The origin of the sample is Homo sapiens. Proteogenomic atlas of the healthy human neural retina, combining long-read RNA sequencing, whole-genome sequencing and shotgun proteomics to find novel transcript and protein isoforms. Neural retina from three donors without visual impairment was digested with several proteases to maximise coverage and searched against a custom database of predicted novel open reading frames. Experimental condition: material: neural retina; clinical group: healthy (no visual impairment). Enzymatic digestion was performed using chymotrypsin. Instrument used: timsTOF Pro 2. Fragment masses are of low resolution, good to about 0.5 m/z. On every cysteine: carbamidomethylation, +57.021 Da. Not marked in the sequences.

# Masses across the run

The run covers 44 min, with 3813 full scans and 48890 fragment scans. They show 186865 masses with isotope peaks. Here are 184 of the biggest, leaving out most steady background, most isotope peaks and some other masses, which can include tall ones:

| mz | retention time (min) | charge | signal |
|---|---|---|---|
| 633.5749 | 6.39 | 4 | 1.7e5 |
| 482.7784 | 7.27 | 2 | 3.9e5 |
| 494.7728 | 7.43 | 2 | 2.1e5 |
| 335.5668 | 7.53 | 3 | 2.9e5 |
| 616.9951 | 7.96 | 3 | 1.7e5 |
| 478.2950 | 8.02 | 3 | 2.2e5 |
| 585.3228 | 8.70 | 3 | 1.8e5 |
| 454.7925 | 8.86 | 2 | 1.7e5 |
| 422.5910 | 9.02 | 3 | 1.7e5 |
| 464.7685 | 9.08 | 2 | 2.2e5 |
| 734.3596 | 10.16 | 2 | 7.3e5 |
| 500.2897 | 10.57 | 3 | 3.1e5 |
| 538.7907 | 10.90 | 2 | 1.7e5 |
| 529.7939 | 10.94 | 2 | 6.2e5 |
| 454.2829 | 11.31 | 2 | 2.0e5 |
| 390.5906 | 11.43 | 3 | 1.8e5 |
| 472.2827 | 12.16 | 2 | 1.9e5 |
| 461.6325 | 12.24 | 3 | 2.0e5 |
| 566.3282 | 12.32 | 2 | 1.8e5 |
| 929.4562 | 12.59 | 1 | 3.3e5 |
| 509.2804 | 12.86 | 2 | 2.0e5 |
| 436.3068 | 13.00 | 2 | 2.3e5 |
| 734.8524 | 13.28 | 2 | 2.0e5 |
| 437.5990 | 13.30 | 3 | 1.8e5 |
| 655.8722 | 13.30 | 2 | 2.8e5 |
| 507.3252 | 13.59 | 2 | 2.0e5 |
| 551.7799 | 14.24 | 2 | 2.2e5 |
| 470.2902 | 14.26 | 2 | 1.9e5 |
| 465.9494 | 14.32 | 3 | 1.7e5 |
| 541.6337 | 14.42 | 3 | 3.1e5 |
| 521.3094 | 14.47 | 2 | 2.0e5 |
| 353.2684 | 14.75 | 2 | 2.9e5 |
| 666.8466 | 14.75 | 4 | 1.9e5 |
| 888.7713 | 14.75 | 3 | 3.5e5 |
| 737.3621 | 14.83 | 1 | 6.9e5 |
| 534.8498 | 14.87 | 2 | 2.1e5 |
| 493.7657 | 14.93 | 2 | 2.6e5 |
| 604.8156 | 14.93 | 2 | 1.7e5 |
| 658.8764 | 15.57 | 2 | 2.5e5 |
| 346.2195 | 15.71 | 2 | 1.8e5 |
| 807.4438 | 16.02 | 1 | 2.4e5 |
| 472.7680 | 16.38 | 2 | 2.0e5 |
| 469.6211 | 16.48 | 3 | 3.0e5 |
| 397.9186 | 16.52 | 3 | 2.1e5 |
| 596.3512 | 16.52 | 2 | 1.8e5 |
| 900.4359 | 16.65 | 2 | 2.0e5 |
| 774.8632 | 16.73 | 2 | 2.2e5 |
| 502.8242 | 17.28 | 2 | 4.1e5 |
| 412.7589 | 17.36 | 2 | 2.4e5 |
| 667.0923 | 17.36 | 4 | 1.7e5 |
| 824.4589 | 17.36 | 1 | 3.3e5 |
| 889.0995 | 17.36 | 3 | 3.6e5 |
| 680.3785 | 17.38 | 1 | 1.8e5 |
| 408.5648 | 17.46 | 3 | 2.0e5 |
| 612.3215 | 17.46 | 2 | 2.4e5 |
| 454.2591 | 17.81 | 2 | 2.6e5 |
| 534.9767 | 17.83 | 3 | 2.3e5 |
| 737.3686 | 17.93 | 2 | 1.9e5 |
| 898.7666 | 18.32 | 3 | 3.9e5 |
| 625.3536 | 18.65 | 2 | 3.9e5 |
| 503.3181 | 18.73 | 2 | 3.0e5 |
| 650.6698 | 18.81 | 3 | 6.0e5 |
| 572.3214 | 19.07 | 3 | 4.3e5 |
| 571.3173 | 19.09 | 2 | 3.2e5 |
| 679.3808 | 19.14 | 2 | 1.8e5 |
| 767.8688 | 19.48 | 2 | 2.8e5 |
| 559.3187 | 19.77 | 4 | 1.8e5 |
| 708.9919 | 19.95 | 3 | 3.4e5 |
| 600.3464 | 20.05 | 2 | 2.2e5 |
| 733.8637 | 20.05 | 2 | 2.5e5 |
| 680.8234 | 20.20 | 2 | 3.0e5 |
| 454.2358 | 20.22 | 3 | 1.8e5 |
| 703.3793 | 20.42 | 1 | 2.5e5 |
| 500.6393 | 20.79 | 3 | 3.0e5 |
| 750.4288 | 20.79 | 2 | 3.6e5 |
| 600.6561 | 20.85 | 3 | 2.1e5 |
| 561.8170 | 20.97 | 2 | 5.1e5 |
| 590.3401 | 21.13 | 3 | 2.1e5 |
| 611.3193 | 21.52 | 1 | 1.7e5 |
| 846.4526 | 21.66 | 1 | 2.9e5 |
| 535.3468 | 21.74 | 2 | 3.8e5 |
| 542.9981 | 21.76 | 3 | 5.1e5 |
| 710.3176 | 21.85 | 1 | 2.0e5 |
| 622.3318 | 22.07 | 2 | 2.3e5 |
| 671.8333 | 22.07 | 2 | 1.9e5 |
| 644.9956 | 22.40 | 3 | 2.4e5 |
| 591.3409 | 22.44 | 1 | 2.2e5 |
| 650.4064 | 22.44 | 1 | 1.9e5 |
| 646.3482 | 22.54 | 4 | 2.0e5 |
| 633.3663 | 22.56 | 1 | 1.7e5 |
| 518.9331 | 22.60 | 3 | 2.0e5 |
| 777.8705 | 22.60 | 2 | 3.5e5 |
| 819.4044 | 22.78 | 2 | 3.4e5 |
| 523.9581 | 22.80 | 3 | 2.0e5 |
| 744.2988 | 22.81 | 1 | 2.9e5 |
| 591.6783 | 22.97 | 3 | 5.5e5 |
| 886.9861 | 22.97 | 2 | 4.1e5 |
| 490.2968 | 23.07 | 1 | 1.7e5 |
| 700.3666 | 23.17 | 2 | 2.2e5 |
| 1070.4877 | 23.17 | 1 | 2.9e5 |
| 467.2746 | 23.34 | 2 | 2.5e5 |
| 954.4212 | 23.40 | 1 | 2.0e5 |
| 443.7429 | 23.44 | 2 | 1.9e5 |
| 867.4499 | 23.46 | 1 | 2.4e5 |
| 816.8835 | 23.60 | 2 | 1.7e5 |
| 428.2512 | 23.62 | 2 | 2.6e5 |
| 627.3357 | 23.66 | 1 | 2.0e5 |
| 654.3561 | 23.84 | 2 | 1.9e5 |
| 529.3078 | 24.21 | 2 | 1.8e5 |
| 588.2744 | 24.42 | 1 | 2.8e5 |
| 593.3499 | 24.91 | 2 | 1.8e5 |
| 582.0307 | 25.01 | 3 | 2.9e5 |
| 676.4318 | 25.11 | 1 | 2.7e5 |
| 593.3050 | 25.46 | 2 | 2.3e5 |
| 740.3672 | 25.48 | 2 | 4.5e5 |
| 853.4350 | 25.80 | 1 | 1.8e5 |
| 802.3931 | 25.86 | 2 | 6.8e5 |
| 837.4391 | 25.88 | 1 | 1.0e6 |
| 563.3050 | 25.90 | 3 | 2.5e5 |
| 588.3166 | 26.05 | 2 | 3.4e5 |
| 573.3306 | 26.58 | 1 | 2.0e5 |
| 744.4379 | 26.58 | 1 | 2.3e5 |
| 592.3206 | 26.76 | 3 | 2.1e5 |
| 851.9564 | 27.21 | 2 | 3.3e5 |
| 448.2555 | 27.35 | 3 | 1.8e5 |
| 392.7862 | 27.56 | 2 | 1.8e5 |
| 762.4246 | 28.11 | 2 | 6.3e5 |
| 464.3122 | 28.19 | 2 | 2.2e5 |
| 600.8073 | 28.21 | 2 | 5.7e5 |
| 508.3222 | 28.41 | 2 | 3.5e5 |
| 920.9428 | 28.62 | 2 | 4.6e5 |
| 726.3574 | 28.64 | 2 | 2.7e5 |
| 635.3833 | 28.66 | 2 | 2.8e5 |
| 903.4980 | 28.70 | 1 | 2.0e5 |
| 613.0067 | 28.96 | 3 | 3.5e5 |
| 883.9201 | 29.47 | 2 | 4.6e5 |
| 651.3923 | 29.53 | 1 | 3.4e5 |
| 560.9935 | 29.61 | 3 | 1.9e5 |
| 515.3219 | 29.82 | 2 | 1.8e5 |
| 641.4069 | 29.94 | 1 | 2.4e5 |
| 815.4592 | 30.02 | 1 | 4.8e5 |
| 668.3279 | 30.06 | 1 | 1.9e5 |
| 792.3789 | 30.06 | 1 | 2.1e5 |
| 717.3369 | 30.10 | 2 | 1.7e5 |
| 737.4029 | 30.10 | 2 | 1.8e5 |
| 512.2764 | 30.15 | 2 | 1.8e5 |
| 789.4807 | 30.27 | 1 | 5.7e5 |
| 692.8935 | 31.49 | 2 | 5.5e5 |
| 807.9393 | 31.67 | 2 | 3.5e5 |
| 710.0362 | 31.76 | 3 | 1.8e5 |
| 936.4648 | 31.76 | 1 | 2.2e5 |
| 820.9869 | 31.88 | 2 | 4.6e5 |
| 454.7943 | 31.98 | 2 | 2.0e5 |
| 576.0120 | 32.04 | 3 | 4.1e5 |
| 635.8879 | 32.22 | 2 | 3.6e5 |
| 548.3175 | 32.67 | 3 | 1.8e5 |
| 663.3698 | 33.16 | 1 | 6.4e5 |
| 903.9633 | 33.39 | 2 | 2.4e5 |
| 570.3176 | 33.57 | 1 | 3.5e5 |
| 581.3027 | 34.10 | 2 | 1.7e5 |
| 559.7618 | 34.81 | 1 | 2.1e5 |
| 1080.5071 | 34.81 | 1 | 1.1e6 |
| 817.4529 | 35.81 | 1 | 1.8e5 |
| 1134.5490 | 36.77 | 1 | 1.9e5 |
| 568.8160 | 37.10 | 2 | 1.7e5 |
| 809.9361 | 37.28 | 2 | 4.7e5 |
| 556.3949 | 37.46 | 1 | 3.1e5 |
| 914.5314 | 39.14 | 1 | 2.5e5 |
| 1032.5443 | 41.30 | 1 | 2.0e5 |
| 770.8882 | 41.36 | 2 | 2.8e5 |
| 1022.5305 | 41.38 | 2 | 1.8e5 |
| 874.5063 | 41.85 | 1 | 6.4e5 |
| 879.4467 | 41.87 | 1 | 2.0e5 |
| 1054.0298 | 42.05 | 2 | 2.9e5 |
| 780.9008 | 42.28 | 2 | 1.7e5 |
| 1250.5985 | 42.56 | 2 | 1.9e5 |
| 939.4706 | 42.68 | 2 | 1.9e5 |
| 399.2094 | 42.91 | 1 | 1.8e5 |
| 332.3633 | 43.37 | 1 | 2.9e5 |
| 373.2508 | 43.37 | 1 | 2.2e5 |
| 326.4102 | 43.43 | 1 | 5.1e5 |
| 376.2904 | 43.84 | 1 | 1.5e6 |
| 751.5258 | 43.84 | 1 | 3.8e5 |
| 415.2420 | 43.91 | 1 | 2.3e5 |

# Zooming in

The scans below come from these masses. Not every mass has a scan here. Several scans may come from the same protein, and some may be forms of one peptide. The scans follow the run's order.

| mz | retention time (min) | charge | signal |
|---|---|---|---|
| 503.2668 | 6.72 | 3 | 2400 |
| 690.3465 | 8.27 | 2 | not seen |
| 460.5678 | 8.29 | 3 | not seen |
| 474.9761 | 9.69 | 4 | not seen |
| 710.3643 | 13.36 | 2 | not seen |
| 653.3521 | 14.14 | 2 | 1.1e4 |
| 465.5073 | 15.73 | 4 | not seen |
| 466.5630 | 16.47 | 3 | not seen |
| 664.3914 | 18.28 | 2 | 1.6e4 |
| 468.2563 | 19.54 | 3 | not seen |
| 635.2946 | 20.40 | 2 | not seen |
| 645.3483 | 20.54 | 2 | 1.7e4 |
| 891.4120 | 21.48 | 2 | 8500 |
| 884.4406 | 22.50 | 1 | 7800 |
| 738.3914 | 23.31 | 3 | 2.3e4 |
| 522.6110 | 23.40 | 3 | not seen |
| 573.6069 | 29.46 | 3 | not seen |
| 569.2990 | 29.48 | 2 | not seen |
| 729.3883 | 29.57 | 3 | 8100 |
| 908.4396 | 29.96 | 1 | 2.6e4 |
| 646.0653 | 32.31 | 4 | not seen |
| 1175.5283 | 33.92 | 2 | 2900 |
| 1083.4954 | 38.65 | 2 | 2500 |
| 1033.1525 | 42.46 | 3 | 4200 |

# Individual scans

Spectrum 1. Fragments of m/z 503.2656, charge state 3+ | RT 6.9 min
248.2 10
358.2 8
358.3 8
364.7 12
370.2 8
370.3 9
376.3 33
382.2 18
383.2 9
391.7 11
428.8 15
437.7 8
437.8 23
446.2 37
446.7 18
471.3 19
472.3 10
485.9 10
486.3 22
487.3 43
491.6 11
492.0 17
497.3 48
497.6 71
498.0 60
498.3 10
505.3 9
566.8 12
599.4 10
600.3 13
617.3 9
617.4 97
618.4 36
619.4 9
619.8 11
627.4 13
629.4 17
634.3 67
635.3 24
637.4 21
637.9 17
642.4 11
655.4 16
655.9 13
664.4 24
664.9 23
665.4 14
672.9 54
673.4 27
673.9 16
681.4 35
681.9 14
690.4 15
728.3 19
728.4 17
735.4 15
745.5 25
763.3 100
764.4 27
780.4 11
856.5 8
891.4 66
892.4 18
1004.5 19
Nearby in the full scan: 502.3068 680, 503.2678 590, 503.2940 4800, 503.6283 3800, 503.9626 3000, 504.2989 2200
Match: YARQDEQLQKTK
Assignment confidence: confident
Fragment assignments: 248.2 y2, 358.2 y3-H2O, 376.3 y3, 382.2 b6²⁺, 446.2 b7²⁺, 486.3 y4-H2O or y8-H2O²⁺, 487.3 y4-NH3, 497.6 prec-H2O³⁺, 566.8 b9²⁺, 599.4 y5-H2O, 617.4 y5, 618.4 y5 M+1, 634.3 b5, 635.3 b5 M+1, 637.4 y10²⁺, 672.9 y11²⁺, 681.4 b11²⁺, 728.4 y6-NH3, 745.5 y6, 763.3 b6, 764.4 b6 M+1, 891.4 b7, 892.4 b7 M+1, 1004.5 b8

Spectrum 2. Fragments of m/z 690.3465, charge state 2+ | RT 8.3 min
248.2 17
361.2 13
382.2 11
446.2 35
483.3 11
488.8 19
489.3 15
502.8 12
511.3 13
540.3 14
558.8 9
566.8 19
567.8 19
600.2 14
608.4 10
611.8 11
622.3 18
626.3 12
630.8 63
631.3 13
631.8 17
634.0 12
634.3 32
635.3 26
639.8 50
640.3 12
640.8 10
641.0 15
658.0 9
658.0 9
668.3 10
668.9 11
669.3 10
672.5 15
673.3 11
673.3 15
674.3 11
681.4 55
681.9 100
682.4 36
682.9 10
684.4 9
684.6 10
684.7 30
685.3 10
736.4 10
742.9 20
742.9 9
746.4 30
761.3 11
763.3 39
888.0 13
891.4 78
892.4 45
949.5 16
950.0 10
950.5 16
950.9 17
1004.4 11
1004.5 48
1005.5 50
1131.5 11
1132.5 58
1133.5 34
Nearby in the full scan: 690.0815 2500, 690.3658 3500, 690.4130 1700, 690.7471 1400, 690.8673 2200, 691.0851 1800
Compared with scan 1, this peptide measures about 128.10 Da lighter. The peaks in common include scan 1's b5, b6, b7, b7²⁺ and b8. Moved by the same mass: that scan's y3 to 248.2 (y2 here), y5 to 489.3 (y4 here).
Match: YARQDEQLQKT
Assignment confidence: confident
Fragment assignments: 248.2 y2, 446.2 b7²⁺, 489.3 y4, 630.8 b10²⁺, 634.3 b5, 681.4 prec-H2O²⁺, 746.4 y6, 763.3 b6, 891.4 b7, 892.4 b7 M+1, 1004.5 b8, 1132.5 b9, 1133.5 b9 M+1

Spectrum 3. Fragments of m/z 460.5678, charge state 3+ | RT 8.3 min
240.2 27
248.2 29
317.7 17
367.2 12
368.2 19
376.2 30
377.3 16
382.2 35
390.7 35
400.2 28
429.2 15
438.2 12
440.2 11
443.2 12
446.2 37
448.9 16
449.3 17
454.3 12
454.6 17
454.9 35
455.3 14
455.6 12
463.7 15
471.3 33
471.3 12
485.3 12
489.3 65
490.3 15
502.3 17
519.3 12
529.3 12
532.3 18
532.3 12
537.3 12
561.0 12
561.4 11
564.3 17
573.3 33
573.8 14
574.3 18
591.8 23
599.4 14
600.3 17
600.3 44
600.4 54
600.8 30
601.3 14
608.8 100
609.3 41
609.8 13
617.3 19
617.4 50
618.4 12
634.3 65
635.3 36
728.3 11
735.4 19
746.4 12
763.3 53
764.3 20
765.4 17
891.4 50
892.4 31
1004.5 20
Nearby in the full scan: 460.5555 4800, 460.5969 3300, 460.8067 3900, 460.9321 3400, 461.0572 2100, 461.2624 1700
The same neutral mass as scan 2, at another charge and at about the same time. The peaks in common include that scan's b5, b6, b7, b7²⁺, b8, y2, y4 and y6.
Match: YARQDEQLQKT
Assignment confidence: confident
Fragment assignments: 248.2 y2, 317.7 b5²⁺, 376.2 y3, 382.2 b6²⁺, 446.2 b7²⁺, 454.9 prec-H2O³⁺, 471.3 y4-H2O, 489.3 y4, 490.3 y4 M+1, 502.3 b4-NH3, 519.3 b4, 573.3 y9²⁺, 608.8 y10²⁺, 617.4 y5, 618.4 y5 M+1, 634.3 b5, 635.3 b5 M+1, 746.4 y6, 763.3 b6, 764.3 b6 M+1, 891.4 b7, 892.4 b7 M+1, 1004.5 b8

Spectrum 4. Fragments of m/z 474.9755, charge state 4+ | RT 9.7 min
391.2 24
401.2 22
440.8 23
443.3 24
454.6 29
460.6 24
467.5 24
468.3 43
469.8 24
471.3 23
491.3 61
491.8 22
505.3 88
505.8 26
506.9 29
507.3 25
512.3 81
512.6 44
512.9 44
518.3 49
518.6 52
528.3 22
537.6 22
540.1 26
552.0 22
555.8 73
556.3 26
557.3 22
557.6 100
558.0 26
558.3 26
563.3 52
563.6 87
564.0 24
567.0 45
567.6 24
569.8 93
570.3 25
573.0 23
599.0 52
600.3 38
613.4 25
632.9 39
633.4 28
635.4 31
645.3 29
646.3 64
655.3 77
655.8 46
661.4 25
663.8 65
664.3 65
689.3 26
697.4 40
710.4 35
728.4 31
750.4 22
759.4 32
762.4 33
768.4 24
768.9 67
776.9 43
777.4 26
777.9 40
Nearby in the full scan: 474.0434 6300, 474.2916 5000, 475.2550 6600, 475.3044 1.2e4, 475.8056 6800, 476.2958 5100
Match: TTRNPRPGEENGKDYY
Assignment confidence: confident
Fragment assignments: 440.8 b8²⁺, 505.3 b9²⁺, 537.6 y9²⁺, 569.8 b10²⁺, 645.3 y5, 655.3 b12²⁺, 664.3 y11²⁺, 759.4 y6, 776.9 b14²⁺

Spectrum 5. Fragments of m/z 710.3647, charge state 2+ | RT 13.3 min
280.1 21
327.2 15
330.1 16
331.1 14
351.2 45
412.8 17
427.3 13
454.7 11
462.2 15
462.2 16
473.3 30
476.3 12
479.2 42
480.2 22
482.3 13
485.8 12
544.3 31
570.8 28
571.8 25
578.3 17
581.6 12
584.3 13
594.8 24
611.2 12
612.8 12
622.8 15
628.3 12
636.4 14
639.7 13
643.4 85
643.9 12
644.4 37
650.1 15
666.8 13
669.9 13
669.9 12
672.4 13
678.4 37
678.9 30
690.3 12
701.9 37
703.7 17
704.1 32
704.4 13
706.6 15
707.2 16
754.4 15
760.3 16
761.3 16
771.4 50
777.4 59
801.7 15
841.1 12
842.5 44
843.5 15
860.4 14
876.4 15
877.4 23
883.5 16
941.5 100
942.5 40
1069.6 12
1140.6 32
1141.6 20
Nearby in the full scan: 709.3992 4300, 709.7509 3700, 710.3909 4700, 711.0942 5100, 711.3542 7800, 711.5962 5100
Match: GTSKVAVQAVQAM(+15.99)N
Assignment confidence: confident
Fragment assignments: 280.1 y2, 351.2 y3, 462.2 y4-NH3, 473.3 b5, 479.2 y4, 544.3 b6, 578.3 y5, 643.4 b7, 754.4 b8-NH3, 760.3 y7-NH3, 771.4 b8, 777.4 y7, 842.5 b9, 843.5 b9 M+1, 876.4 y8, 941.5 b10, 942.5 b10 M+1, 1069.6 b11, 1140.6 b12, 1141.6 b12 M+1

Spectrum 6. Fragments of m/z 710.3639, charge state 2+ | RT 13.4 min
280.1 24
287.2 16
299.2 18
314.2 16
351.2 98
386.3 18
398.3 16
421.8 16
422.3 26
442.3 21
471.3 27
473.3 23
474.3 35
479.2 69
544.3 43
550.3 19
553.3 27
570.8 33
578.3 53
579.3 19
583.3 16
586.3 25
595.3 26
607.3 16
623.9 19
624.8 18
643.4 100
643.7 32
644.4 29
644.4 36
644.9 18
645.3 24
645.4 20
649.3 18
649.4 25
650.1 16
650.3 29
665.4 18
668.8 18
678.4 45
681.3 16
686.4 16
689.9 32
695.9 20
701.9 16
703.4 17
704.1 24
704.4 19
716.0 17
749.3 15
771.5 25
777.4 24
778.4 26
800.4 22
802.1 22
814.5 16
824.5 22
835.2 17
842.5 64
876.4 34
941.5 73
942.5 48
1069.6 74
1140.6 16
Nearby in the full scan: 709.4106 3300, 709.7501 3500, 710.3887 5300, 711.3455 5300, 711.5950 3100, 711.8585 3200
Same precursor as scan 5 and at about the same time. The peaks in common include that scan's b11, b12, y2, y3, y4, y5, y7 and y8.
Match: GTSKVAVQAVQAM(+15.99)N
Assignment confidence: confident
Fragment assignments: 280.1 y2, 351.2 y3, 473.3 b5, 479.2 y4, 544.3 b6, 570.8 b12²⁺, 578.3 y5, 579.3 y5 M+1, 643.4 b7, 649.4 y6, 771.5 b8, 777.4 y7, 814.5 a9, 824.5 b9-H2O, 842.5 b9, 876.4 y8, 941.5 b10, 942.5 b10 M+1, 1069.6 b11, 1140.6 b12

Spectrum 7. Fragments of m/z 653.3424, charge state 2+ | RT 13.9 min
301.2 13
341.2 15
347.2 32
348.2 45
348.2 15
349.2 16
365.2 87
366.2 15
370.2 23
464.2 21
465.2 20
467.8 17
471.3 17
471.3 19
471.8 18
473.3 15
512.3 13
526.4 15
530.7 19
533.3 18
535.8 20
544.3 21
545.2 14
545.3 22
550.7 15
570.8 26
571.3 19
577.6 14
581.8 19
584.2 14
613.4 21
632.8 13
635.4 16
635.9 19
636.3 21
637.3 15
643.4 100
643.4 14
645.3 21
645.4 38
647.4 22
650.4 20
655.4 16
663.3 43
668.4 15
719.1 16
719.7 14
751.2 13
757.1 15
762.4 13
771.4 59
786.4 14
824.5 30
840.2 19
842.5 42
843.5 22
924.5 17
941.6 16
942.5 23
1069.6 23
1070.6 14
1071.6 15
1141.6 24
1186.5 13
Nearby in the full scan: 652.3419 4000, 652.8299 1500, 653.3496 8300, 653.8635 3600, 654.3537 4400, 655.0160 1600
Relative to scan 6, this peptide measures about 114.04 Da lighter. The peaks in common include that scan's b5, b6, b7, b8, b9, b10 and b11. Shifted by that mass: that scan's y4 to 365.2 (y3 here), y5 to 464.2 (y4 here), y7 to 663.3 (y6 here), y8 to 762.4 (y7 here).
Match: GTSKVAVQAVQAM(+15.99)
Assignment confidence: confident
Fragment assignments: 347.2 y3-H2O, 348.2 y3-NH3, 365.2 y3, 366.2 y3 M+1, 464.2 y4, 473.3 b5, 526.4 b6-H2O or b11-H2O²⁺, 544.3 b6, 643.4 b7, 663.3 y6, 762.4 y7, 771.4 b8, 824.5 b9-H2O, 842.5 b9, 843.5 b9 M+1, 924.5 b10-NH3, 941.6 b10, 1069.6 b11, 1070.6 b11 M+1

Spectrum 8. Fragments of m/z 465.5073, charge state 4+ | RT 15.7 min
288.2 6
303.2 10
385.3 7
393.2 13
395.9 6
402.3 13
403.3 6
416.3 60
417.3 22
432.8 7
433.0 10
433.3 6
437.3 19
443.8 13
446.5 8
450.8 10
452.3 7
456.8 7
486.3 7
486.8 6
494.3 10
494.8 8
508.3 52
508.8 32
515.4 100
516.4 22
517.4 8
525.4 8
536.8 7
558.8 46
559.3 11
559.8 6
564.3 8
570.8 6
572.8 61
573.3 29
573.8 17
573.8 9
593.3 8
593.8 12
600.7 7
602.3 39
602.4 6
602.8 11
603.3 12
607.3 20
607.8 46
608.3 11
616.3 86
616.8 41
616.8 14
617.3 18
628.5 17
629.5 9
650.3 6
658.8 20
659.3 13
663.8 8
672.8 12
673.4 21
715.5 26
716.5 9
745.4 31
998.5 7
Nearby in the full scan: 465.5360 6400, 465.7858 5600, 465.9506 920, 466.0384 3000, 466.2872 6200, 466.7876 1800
Match: RQRNTETEESLVKRL
Assignment confidence: confident
Fragment assignments: 288.2 y2, 393.2 b6²⁺, 416.3 y3, 417.3 y3 M+1, 443.8 b7²⁺, 508.3 b8²⁺, 515.4 y4, 516.4 y4 M+1, 572.8 b9²⁺, 593.3 y10-H2O²⁺, 602.3 y10²⁺, 607.3 b10-H2O²⁺, 616.3 b10²⁺, 628.5 y5, 663.8 b11-H2O²⁺, 672.8 b11²⁺, 715.5 y6, 716.5 y6 M+1, 998.5 b8-NH3

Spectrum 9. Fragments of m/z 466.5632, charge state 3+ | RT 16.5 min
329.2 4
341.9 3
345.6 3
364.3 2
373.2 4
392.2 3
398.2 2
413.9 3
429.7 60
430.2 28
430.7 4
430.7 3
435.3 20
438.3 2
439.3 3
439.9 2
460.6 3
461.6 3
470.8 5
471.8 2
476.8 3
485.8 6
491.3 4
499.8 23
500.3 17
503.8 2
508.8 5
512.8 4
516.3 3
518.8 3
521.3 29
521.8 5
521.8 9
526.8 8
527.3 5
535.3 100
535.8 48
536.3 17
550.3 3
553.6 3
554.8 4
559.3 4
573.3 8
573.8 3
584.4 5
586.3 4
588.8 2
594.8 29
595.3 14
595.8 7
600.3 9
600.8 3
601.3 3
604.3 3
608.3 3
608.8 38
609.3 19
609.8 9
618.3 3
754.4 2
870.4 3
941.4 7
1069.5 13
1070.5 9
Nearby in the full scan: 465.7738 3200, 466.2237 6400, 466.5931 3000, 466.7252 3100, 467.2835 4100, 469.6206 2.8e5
Match: KANNRVADEAFY
Assignment confidence: confident
Fragment assignments: 329.2 y2, 435.3 b8²⁺, 485.8 y8²⁺, 499.8 b9²⁺, 535.3 b10²⁺, 584.4 b5, 608.8 b11²⁺, 754.4 b7, 1069.5 b10, 1070.5 b10 M+1

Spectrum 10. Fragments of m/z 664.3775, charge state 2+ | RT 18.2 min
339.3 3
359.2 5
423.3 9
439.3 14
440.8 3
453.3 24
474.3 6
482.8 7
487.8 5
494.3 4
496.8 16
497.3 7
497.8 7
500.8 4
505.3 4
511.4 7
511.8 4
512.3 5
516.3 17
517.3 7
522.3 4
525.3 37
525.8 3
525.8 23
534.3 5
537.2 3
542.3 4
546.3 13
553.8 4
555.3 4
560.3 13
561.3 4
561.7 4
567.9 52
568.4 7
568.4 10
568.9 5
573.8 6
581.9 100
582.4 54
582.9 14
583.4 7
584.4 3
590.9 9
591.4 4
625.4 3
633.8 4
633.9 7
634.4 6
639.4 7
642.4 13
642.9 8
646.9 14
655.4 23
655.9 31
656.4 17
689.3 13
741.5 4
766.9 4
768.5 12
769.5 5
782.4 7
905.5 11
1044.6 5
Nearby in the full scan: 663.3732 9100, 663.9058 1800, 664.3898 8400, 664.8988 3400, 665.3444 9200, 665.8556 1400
Match: KRLLQEHSGIF
Assignment confidence: confident
Fragment assignments: 423.3 y4, 453.3 b7²⁺, 494.3 b4-NH3, 496.8 b8²⁺, 511.4 b4, 522.3 y9²⁺, 525.3 b9²⁺, 542.3 y5-H2O, 560.3 y5, 561.3 y5 M+1, 581.9 b10²⁺, 639.4 b5, 655.4 prec-H2O²⁺, 689.3 y6, 768.5 b6, 769.5 b6 M+1, 905.5 b7

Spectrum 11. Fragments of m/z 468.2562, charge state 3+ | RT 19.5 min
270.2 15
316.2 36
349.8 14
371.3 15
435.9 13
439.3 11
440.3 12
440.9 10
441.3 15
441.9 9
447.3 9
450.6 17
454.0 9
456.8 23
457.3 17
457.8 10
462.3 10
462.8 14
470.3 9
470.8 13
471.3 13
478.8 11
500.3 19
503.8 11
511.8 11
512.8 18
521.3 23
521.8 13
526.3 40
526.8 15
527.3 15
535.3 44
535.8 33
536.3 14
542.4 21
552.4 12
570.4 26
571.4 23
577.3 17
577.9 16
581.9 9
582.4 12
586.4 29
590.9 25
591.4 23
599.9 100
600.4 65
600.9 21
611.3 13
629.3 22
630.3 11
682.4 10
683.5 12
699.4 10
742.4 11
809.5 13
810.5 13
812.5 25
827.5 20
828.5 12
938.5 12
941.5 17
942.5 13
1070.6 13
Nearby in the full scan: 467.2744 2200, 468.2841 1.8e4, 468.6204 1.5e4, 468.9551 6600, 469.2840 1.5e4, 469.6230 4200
Match: KEKAIKELEEW
Assignment confidence: confident
Fragment assignments: 316.2 y2-H2O, 349.8 b6²⁺, 439.3 b4-H2O, 440.3 b4-NH3, 457.3 b4, 470.8 b8²⁺, 526.3 b9-H2O²⁺, 535.3 b9²⁺, 570.4 b5, 599.9 b10²⁺, 827.5 b7, 828.5 b7 M+1

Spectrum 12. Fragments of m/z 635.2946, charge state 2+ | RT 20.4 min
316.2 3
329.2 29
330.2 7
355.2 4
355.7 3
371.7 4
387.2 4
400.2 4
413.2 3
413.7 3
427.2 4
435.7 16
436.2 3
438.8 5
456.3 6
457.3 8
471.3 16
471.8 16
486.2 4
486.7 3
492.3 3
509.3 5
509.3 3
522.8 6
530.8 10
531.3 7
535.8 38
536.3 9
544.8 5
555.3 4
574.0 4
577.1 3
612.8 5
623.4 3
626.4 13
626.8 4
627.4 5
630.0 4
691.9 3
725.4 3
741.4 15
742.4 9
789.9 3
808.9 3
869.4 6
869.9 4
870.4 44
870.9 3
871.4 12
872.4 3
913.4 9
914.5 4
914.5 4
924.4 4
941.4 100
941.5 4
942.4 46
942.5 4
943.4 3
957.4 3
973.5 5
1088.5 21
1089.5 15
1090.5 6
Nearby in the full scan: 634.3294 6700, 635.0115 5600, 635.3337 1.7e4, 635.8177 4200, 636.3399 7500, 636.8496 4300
Against scan 9, the neutral mass is about 128.09 Da lighter. The peaks in common include scan 9's y2. Shifted by that mass, divided by the ion's charge: that scan's b5 to 456.3 (b4 here), b9²⁺ to 435.7 (b8²⁺ here), b10 to 941.4 (b9 here), b10²⁺ to 471.3 (b9²⁺ here).
Match: ANNRVADEAFY
Assignment confidence: confident
Fragment assignments: 329.2 y2, 400.2 y3, 435.7 b8²⁺, 456.3 b4, 471.3 b9²⁺, 535.8 b10-H2O²⁺, 555.3 b5, 741.4 b7, 742.4 b7 M+1, 870.4 b8, 913.4 a9, 924.4 b9-NH3, 941.4 b9, 1088.5 b10, 1089.5 b10 M+1

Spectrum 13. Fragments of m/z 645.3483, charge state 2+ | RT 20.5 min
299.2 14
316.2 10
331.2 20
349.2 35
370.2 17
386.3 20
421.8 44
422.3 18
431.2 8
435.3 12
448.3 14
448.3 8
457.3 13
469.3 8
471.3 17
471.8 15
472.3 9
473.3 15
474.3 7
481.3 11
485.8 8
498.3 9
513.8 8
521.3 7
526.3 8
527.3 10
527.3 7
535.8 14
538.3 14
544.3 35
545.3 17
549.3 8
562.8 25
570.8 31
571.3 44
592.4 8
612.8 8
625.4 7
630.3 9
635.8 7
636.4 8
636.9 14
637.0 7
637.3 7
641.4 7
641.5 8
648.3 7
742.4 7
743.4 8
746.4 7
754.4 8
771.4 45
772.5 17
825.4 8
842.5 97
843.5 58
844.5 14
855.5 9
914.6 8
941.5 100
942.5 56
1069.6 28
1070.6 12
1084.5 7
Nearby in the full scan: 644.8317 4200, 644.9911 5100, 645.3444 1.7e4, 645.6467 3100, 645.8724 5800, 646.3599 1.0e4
Against scan 7, the neutral mass is about 15.99 Da lighter. Shared peaks include that scan's b5, b6, b8, b9, b10 and b11. Moved by the same mass: that scan's y3 to 349.2, y4 to 448.3, y7 to 746.4.
Match: GTSKVAVQAVQAM
Assignment confidence: confident
Fragment assignments: 331.2 y3-H2O, 349.2 y3, 386.3 b8²⁺, 421.8 b9²⁺, 431.2 y4-NH3, 448.3 y4, 471.3 b10²⁺, 473.3 b5, 526.3 b6-H2O, 527.3 b6-NH3, 544.3 b6, 545.3 b6 M+1, 570.8 b12²⁺, 625.4 b7-H2O, 630.3 y6-NH3, 636.4 prec-H2O²⁺, 743.4 a8, 746.4 y7, 754.4 b8-NH3, 771.4 b8, 772.5 b8 M+1, 825.4 b9-NH3, 842.5 b9, 843.5 b9 M+1, 941.5 b10, 942.5 b10 M+1, 1069.6 b11, 1070.6 b11 M+1

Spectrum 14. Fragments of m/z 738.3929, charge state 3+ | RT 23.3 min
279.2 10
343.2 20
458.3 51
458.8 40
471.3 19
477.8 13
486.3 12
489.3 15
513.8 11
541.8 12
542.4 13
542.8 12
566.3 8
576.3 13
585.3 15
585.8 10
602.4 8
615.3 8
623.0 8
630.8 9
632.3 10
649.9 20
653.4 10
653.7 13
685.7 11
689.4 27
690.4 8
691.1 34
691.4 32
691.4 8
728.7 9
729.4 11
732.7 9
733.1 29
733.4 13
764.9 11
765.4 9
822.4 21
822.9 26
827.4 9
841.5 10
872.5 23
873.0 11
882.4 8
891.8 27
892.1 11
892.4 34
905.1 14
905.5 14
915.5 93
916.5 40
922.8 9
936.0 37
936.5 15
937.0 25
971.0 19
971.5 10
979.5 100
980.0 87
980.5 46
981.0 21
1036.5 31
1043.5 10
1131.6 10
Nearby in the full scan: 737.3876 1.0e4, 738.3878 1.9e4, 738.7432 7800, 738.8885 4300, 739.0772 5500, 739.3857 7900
Match: AAISQVDRLQSEPESIRKW
Assignment confidence: confident
Fragment assignments: 343.2 b4, 458.3 y11³⁺ or y7²⁺, 471.3 b5, 477.8 b9²⁺, 489.3 y3, 541.8 b10²⁺, 566.3 y9²⁺, 585.3 b11²⁺ or y4-NH3, 602.4 y4, 649.9 b12²⁺, 653.7 y16³⁺, 689.4 y5, 690.4 y5 M+1, 691.1 y17³⁺, 732.7 prec-H2O³⁺, 764.9 y12²⁺, 822.4 y13²⁺, 841.5 b8, 915.5 y7, 916.5 y7 M+1, 936.0 y15²⁺, 979.5 y16²⁺, 1036.5 y17²⁺, 1131.6 y9

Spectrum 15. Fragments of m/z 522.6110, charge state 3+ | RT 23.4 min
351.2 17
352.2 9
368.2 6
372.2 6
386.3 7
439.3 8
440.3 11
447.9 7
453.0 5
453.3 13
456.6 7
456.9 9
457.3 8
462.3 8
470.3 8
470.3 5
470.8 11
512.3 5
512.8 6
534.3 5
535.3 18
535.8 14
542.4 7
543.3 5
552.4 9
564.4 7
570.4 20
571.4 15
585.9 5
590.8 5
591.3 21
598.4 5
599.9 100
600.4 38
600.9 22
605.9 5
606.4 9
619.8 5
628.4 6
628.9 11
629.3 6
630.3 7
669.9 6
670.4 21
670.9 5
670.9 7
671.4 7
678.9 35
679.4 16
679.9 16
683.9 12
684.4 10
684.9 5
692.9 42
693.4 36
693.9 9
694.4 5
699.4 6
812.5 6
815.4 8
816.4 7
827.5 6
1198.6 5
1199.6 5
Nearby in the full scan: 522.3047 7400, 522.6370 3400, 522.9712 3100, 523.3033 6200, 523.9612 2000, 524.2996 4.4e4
Compared with scan 11, this peptide measures about 163.06 Da heavier. Recurring here: that scan's b4, b5, b7, b8²⁺, b9²⁺ and b10²⁺.
Match: KEKAIKELEEWY
Assignment confidence: confident
Fragment assignments: 386.3 b3, 439.3 b4-H2O, 440.3 b4-NH3, 457.3 b4, 470.8 b8²⁺, 535.3 b9²⁺, 552.4 b5-H2O, 570.4 b5, 599.9 b10²⁺, 683.9 b11-H2O²⁺, 692.9 b11²⁺, 827.5 b7, 1198.6 b10

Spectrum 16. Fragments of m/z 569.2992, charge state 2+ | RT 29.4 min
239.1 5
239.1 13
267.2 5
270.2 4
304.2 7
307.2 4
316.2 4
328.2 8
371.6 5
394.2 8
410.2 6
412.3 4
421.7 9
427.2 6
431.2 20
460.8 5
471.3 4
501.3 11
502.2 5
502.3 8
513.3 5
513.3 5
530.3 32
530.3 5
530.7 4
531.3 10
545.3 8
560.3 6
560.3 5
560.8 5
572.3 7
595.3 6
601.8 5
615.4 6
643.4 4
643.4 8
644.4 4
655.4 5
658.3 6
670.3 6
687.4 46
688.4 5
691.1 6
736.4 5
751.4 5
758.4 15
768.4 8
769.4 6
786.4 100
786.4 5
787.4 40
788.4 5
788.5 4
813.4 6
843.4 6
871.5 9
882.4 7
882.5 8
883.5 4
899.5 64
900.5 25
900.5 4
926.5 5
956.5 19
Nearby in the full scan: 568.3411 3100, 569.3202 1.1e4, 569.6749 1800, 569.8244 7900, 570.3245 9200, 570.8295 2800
Match: KQPFADVIGY
Assignment confidence: confident
Fragment assignments: 239.1 y2 or b2-H2O, 501.3 b4, 502.2 b4 M+1, 572.3 b5, 670.3 b6-NH3, 687.4 b6, 688.4 b6 M+1, 758.4 a7, 768.4 b7-H2O, 786.4 b7, 871.5 a8, 882.5 b8-NH3, 883.5 b8-NH3 M+1, 899.5 b8, 900.5 b8 M+1, 956.5 b9

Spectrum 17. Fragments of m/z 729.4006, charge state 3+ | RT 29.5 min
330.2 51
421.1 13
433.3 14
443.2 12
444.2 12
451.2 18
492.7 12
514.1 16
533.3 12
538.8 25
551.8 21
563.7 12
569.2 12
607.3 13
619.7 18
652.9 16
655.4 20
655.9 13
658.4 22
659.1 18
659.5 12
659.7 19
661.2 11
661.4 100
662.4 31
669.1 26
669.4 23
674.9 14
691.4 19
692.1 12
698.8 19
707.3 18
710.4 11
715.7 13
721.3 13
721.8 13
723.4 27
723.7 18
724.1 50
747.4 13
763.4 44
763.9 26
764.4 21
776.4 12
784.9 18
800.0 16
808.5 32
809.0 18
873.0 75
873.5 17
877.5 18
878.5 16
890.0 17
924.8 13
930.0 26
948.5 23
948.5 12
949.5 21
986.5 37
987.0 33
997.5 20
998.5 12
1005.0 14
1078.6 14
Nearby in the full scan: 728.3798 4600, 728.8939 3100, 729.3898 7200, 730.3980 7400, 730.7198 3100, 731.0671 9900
Match: DVDLQGVRNIKATDLRPIY
Assignment confidence: confident
Fragment assignments: 330.2 b3, 443.2 b4, 538.8 y9²⁺, 655.4 b12²⁺, 661.4 y5, 662.4 y5 M+1, 710.4 b7-NH3, 723.7 prec-H2O³⁺, 763.4 b14²⁺, 776.4 y6, 808.5 y14²⁺, 877.5 y7, 948.5 y8, 986.5 y17²⁺, 997.5 b9, 998.5 b9 M+1

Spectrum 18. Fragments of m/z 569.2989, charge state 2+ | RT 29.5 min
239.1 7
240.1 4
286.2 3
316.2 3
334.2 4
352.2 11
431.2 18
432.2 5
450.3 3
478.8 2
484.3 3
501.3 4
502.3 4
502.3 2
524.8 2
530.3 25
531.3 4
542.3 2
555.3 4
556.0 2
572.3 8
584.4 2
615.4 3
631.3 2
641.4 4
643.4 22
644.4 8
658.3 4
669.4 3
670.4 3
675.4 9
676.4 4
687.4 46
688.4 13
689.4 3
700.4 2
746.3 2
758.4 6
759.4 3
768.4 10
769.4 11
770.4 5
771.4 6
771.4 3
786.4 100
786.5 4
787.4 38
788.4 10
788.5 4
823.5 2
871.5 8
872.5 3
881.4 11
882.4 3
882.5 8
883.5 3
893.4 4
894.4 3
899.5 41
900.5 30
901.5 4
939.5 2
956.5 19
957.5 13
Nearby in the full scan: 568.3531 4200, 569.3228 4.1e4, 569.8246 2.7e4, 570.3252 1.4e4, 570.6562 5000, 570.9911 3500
Same precursor as scan 16 and at about the same time. Shared peaks include that scan's b4, b5, b6, b7, b8 and b9.
Match: KQPFADVIGY
Assignment confidence: confident
Fragment assignments: 334.2 y3-H2O, 352.2 y3, 484.3 b4-NH3, 501.3 b4, 555.3 b5-NH3, 572.3 b5, 669.4 b6-H2O, 687.4 b6, 688.4 b6 M+1, 758.4 a7, 768.4 b7-H2O, 769.4 b7-NH3, 770.4 b7-NH3 M+1, 786.4 b7, 871.5 a8, 881.4 y8, 899.5 b8, 900.5 b8 M+1, 939.5 b9-NH3, 956.5 b9, 957.5 b9 M+1

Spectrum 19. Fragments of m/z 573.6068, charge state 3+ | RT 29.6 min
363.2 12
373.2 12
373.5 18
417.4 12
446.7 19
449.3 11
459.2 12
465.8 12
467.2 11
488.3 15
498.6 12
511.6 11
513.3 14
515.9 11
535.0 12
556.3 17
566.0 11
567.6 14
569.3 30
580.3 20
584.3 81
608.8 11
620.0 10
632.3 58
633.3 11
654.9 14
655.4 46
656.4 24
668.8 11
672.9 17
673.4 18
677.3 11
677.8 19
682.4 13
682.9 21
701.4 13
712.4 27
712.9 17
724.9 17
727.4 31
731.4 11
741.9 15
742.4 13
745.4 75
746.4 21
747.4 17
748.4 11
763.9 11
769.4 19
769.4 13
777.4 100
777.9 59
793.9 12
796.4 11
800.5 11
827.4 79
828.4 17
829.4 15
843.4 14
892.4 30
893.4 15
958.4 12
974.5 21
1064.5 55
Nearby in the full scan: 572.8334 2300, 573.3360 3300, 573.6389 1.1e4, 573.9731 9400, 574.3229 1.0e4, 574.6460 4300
Match: QRDIAAGDFIEHAEF
Assignment confidence: confident
Fragment assignments: 446.7 y7²⁺, 513.3 b4, 556.3 a5, 584.3 b5, 608.8 b11²⁺, 632.3 y5, 633.3 y5 M+1, 655.4 b6, 656.4 b6 M+1, 677.3 b12²⁺, 712.4 b7, 712.9 b13²⁺, 727.4 y6-H2O, 745.4 y6, 746.4 y6 M+1, 777.4 b14²⁺, 827.4 b8, 828.4 b8 M+1, 892.4 y7, 893.4 y7 M+1, 974.5 b9, 1064.5 y9

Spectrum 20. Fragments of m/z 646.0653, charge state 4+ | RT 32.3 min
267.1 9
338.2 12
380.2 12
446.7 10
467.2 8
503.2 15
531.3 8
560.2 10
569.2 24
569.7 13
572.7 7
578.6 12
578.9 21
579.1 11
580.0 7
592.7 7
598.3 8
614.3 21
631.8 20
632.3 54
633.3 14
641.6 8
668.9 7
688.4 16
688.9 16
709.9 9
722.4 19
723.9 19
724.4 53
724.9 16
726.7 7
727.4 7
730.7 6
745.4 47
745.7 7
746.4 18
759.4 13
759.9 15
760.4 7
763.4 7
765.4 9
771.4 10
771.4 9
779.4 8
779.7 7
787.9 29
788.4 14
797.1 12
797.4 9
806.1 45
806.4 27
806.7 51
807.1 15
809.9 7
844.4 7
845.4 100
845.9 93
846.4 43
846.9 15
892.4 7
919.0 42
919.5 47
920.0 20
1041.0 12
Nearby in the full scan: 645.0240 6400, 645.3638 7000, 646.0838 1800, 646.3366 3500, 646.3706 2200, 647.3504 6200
Relative to scan 19, this peptide measures about 862.43 Da heavier. Shared peaks include scan 19's y5, y6, y7 and y7²⁺.
Match: FVTREVMQRDIAAGDFIEHAEF
Assignment confidence: confident
Fragment assignments: 446.7 y7²⁺, 503.2 y4, 614.3 y5-H2O, 631.8 b10²⁺, 632.3 y5, 641.6 prec-H2O⁴⁺, 688.4 b11²⁺, 723.9 b12²⁺, 727.4 y6-H2O, 745.4 y6, 759.4 b13²⁺, 787.9 b14²⁺, 845.4 b15²⁺, 892.4 y7, 919.5 b16²⁺

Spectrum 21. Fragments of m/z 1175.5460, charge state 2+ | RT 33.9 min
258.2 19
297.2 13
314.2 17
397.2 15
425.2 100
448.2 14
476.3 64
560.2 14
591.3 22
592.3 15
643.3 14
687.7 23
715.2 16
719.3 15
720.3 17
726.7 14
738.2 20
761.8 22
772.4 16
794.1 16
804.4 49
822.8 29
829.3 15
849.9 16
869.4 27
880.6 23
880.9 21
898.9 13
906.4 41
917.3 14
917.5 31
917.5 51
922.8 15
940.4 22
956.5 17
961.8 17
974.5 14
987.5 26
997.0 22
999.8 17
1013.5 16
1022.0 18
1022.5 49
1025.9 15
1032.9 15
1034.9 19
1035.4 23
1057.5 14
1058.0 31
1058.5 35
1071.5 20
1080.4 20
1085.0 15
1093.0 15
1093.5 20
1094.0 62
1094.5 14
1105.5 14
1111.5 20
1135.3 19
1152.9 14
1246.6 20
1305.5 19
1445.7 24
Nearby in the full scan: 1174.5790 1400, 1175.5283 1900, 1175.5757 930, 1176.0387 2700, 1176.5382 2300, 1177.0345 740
Match: GAPAGAPGGPALGN(+0.98)GVAGAGEEDPAAAF
Assignment confidence: probable
Fragment assignments: 297.2 b4, 397.2 a6, 425.2 b6, 476.3 y5, 591.3 y6, 720.3 y7, 804.4 b11, 906.4 y9, 917.5 b12, 956.5 b13-H2O, 974.5 b13, 1071.5 b14-H2O, 1105.5 y12

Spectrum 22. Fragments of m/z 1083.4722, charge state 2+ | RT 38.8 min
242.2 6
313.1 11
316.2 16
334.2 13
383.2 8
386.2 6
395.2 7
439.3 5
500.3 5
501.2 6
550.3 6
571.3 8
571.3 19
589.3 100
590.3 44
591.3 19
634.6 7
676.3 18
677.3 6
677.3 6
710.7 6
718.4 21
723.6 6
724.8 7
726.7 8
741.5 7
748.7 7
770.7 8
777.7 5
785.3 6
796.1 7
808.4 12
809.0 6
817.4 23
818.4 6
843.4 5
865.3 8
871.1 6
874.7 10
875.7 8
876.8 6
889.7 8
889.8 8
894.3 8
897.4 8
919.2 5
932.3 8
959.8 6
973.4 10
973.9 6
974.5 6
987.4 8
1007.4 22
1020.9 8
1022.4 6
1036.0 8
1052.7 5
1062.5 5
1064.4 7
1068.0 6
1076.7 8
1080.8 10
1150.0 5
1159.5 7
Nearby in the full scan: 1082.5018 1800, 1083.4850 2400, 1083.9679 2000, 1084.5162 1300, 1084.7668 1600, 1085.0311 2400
Match: VAAEEAFVNDIDESSPGTEW
Assignment confidence: probable
Fragment assignments: 242.2 b3, 316.2 y2-H2O, 334.2 y2, 500.3 b5, 571.3 b6, 589.3 y5, 590.3 y5 M+1, 676.3 y6, 677.3 y6 M+1, 718.4 b7, 817.4 b8, 818.4 b8 M+1, 1007.4 y9, 1159.5 b11

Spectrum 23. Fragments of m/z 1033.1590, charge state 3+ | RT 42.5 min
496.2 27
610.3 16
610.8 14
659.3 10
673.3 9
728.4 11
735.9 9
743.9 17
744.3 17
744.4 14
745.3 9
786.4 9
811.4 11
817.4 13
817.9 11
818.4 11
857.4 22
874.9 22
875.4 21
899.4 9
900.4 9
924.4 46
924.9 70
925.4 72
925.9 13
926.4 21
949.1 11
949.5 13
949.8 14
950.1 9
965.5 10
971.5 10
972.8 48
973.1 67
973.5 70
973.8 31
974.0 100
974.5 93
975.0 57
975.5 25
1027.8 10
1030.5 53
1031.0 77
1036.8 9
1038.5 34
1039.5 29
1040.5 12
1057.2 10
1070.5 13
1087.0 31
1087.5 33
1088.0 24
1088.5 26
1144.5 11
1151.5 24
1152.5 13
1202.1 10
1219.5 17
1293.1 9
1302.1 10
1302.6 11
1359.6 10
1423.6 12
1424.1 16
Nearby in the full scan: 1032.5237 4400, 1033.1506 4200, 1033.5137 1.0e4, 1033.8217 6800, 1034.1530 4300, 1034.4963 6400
Match: AAAQADMESSKEPGLFDVVIINDSLDQAY
Assignment confidence: confident
Fragment assignments: 496.2 y4, 610.3 b12²⁺, 659.3 b7, 744.3 b15²⁺, 811.4 y7, 817.4 b16²⁺, 874.9 b17²⁺, 924.4 b18²⁺, 925.4 y8, 974.0 b19²⁺, 1031.0 b20²⁺, 1038.5 y9, 1087.5 b21²⁺, 1144.5 b22²⁺, 1151.5 y10, 1152.5 y10 M+1, 1202.1 b23²⁺, 1219.5 b12, 1302.1 b25²⁺, 1359.6 b26²⁺, 1423.6 b27²⁺

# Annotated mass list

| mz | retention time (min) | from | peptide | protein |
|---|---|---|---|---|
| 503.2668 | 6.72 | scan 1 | YARQDEQLQKTK | CLTA |
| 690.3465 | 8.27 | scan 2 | YARQDEQLQKT | CLTA |
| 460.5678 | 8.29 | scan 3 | YARQDEQLQKT | CLTA |
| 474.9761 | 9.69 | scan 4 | TTRNPRPGEENGKDYY | GUK1 |
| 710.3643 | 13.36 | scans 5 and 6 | GTSKVAVQAVQAM(+15.99)N | GUK1 |
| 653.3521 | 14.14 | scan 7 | GTSKVAVQAVQAM(+15.99) | GUK1 |
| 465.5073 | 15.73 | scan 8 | RQRNTETEESLVKRL | GUK1 |
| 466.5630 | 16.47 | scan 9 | KANNRVADEAFY | CLTA |
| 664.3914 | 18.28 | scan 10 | KRLLQEHSGIF | GUK1 |
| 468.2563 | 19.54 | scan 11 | KEKAIKELEEW | CLTA |
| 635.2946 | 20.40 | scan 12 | ANNRVADEAFY | CLTA |
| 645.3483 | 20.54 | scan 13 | GTSKVAVQAVQAM | GUK1 |
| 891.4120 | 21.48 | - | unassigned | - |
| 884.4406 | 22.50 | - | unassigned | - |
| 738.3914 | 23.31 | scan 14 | AAISQVDRLQSEPESIRKW | CLTA |
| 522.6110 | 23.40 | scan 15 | KEKAIKELEEWY | CLTA |
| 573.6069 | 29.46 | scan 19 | QRDIAAGDFIEHAEF | GUK1 |
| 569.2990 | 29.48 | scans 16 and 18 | KQPFADVIGY | CLTA |
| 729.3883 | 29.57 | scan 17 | DVDLQGVRNIKATDLRPIY | GUK1 |
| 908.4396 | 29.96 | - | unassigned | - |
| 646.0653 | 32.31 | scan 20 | FVTREVMQRDIAAGDFIEHAEF | GUK1 |
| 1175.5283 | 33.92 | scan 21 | GAPAGAPGGPALGN(+0.98)GVAGAGEEDPAAAF | CLTA |
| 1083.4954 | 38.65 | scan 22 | VAAEEAFVNDIDESSPGTEW | a variant or close relative of CLTA |
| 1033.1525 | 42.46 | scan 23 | AAAQADMESSKEPGLFDVVIINDSLDQAY | GUK1 |

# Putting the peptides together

- Scans 1, 2, 3, 9, 11, 12, 14, 15, 16, 18, 21 and 22: 10 peptides of Clathrin light chain A (CLTA, P09496) or of its close relatives.
- Scans 4, 5, 6, 7, 8, 10, 13, 17, 19, 20 and 23: 9 peptides of Guanylate kinase (GUK1, Q16774). These scans cover residues 22-32, 39-76, 82-95, 101-119 and 135-178 of its 197 residues.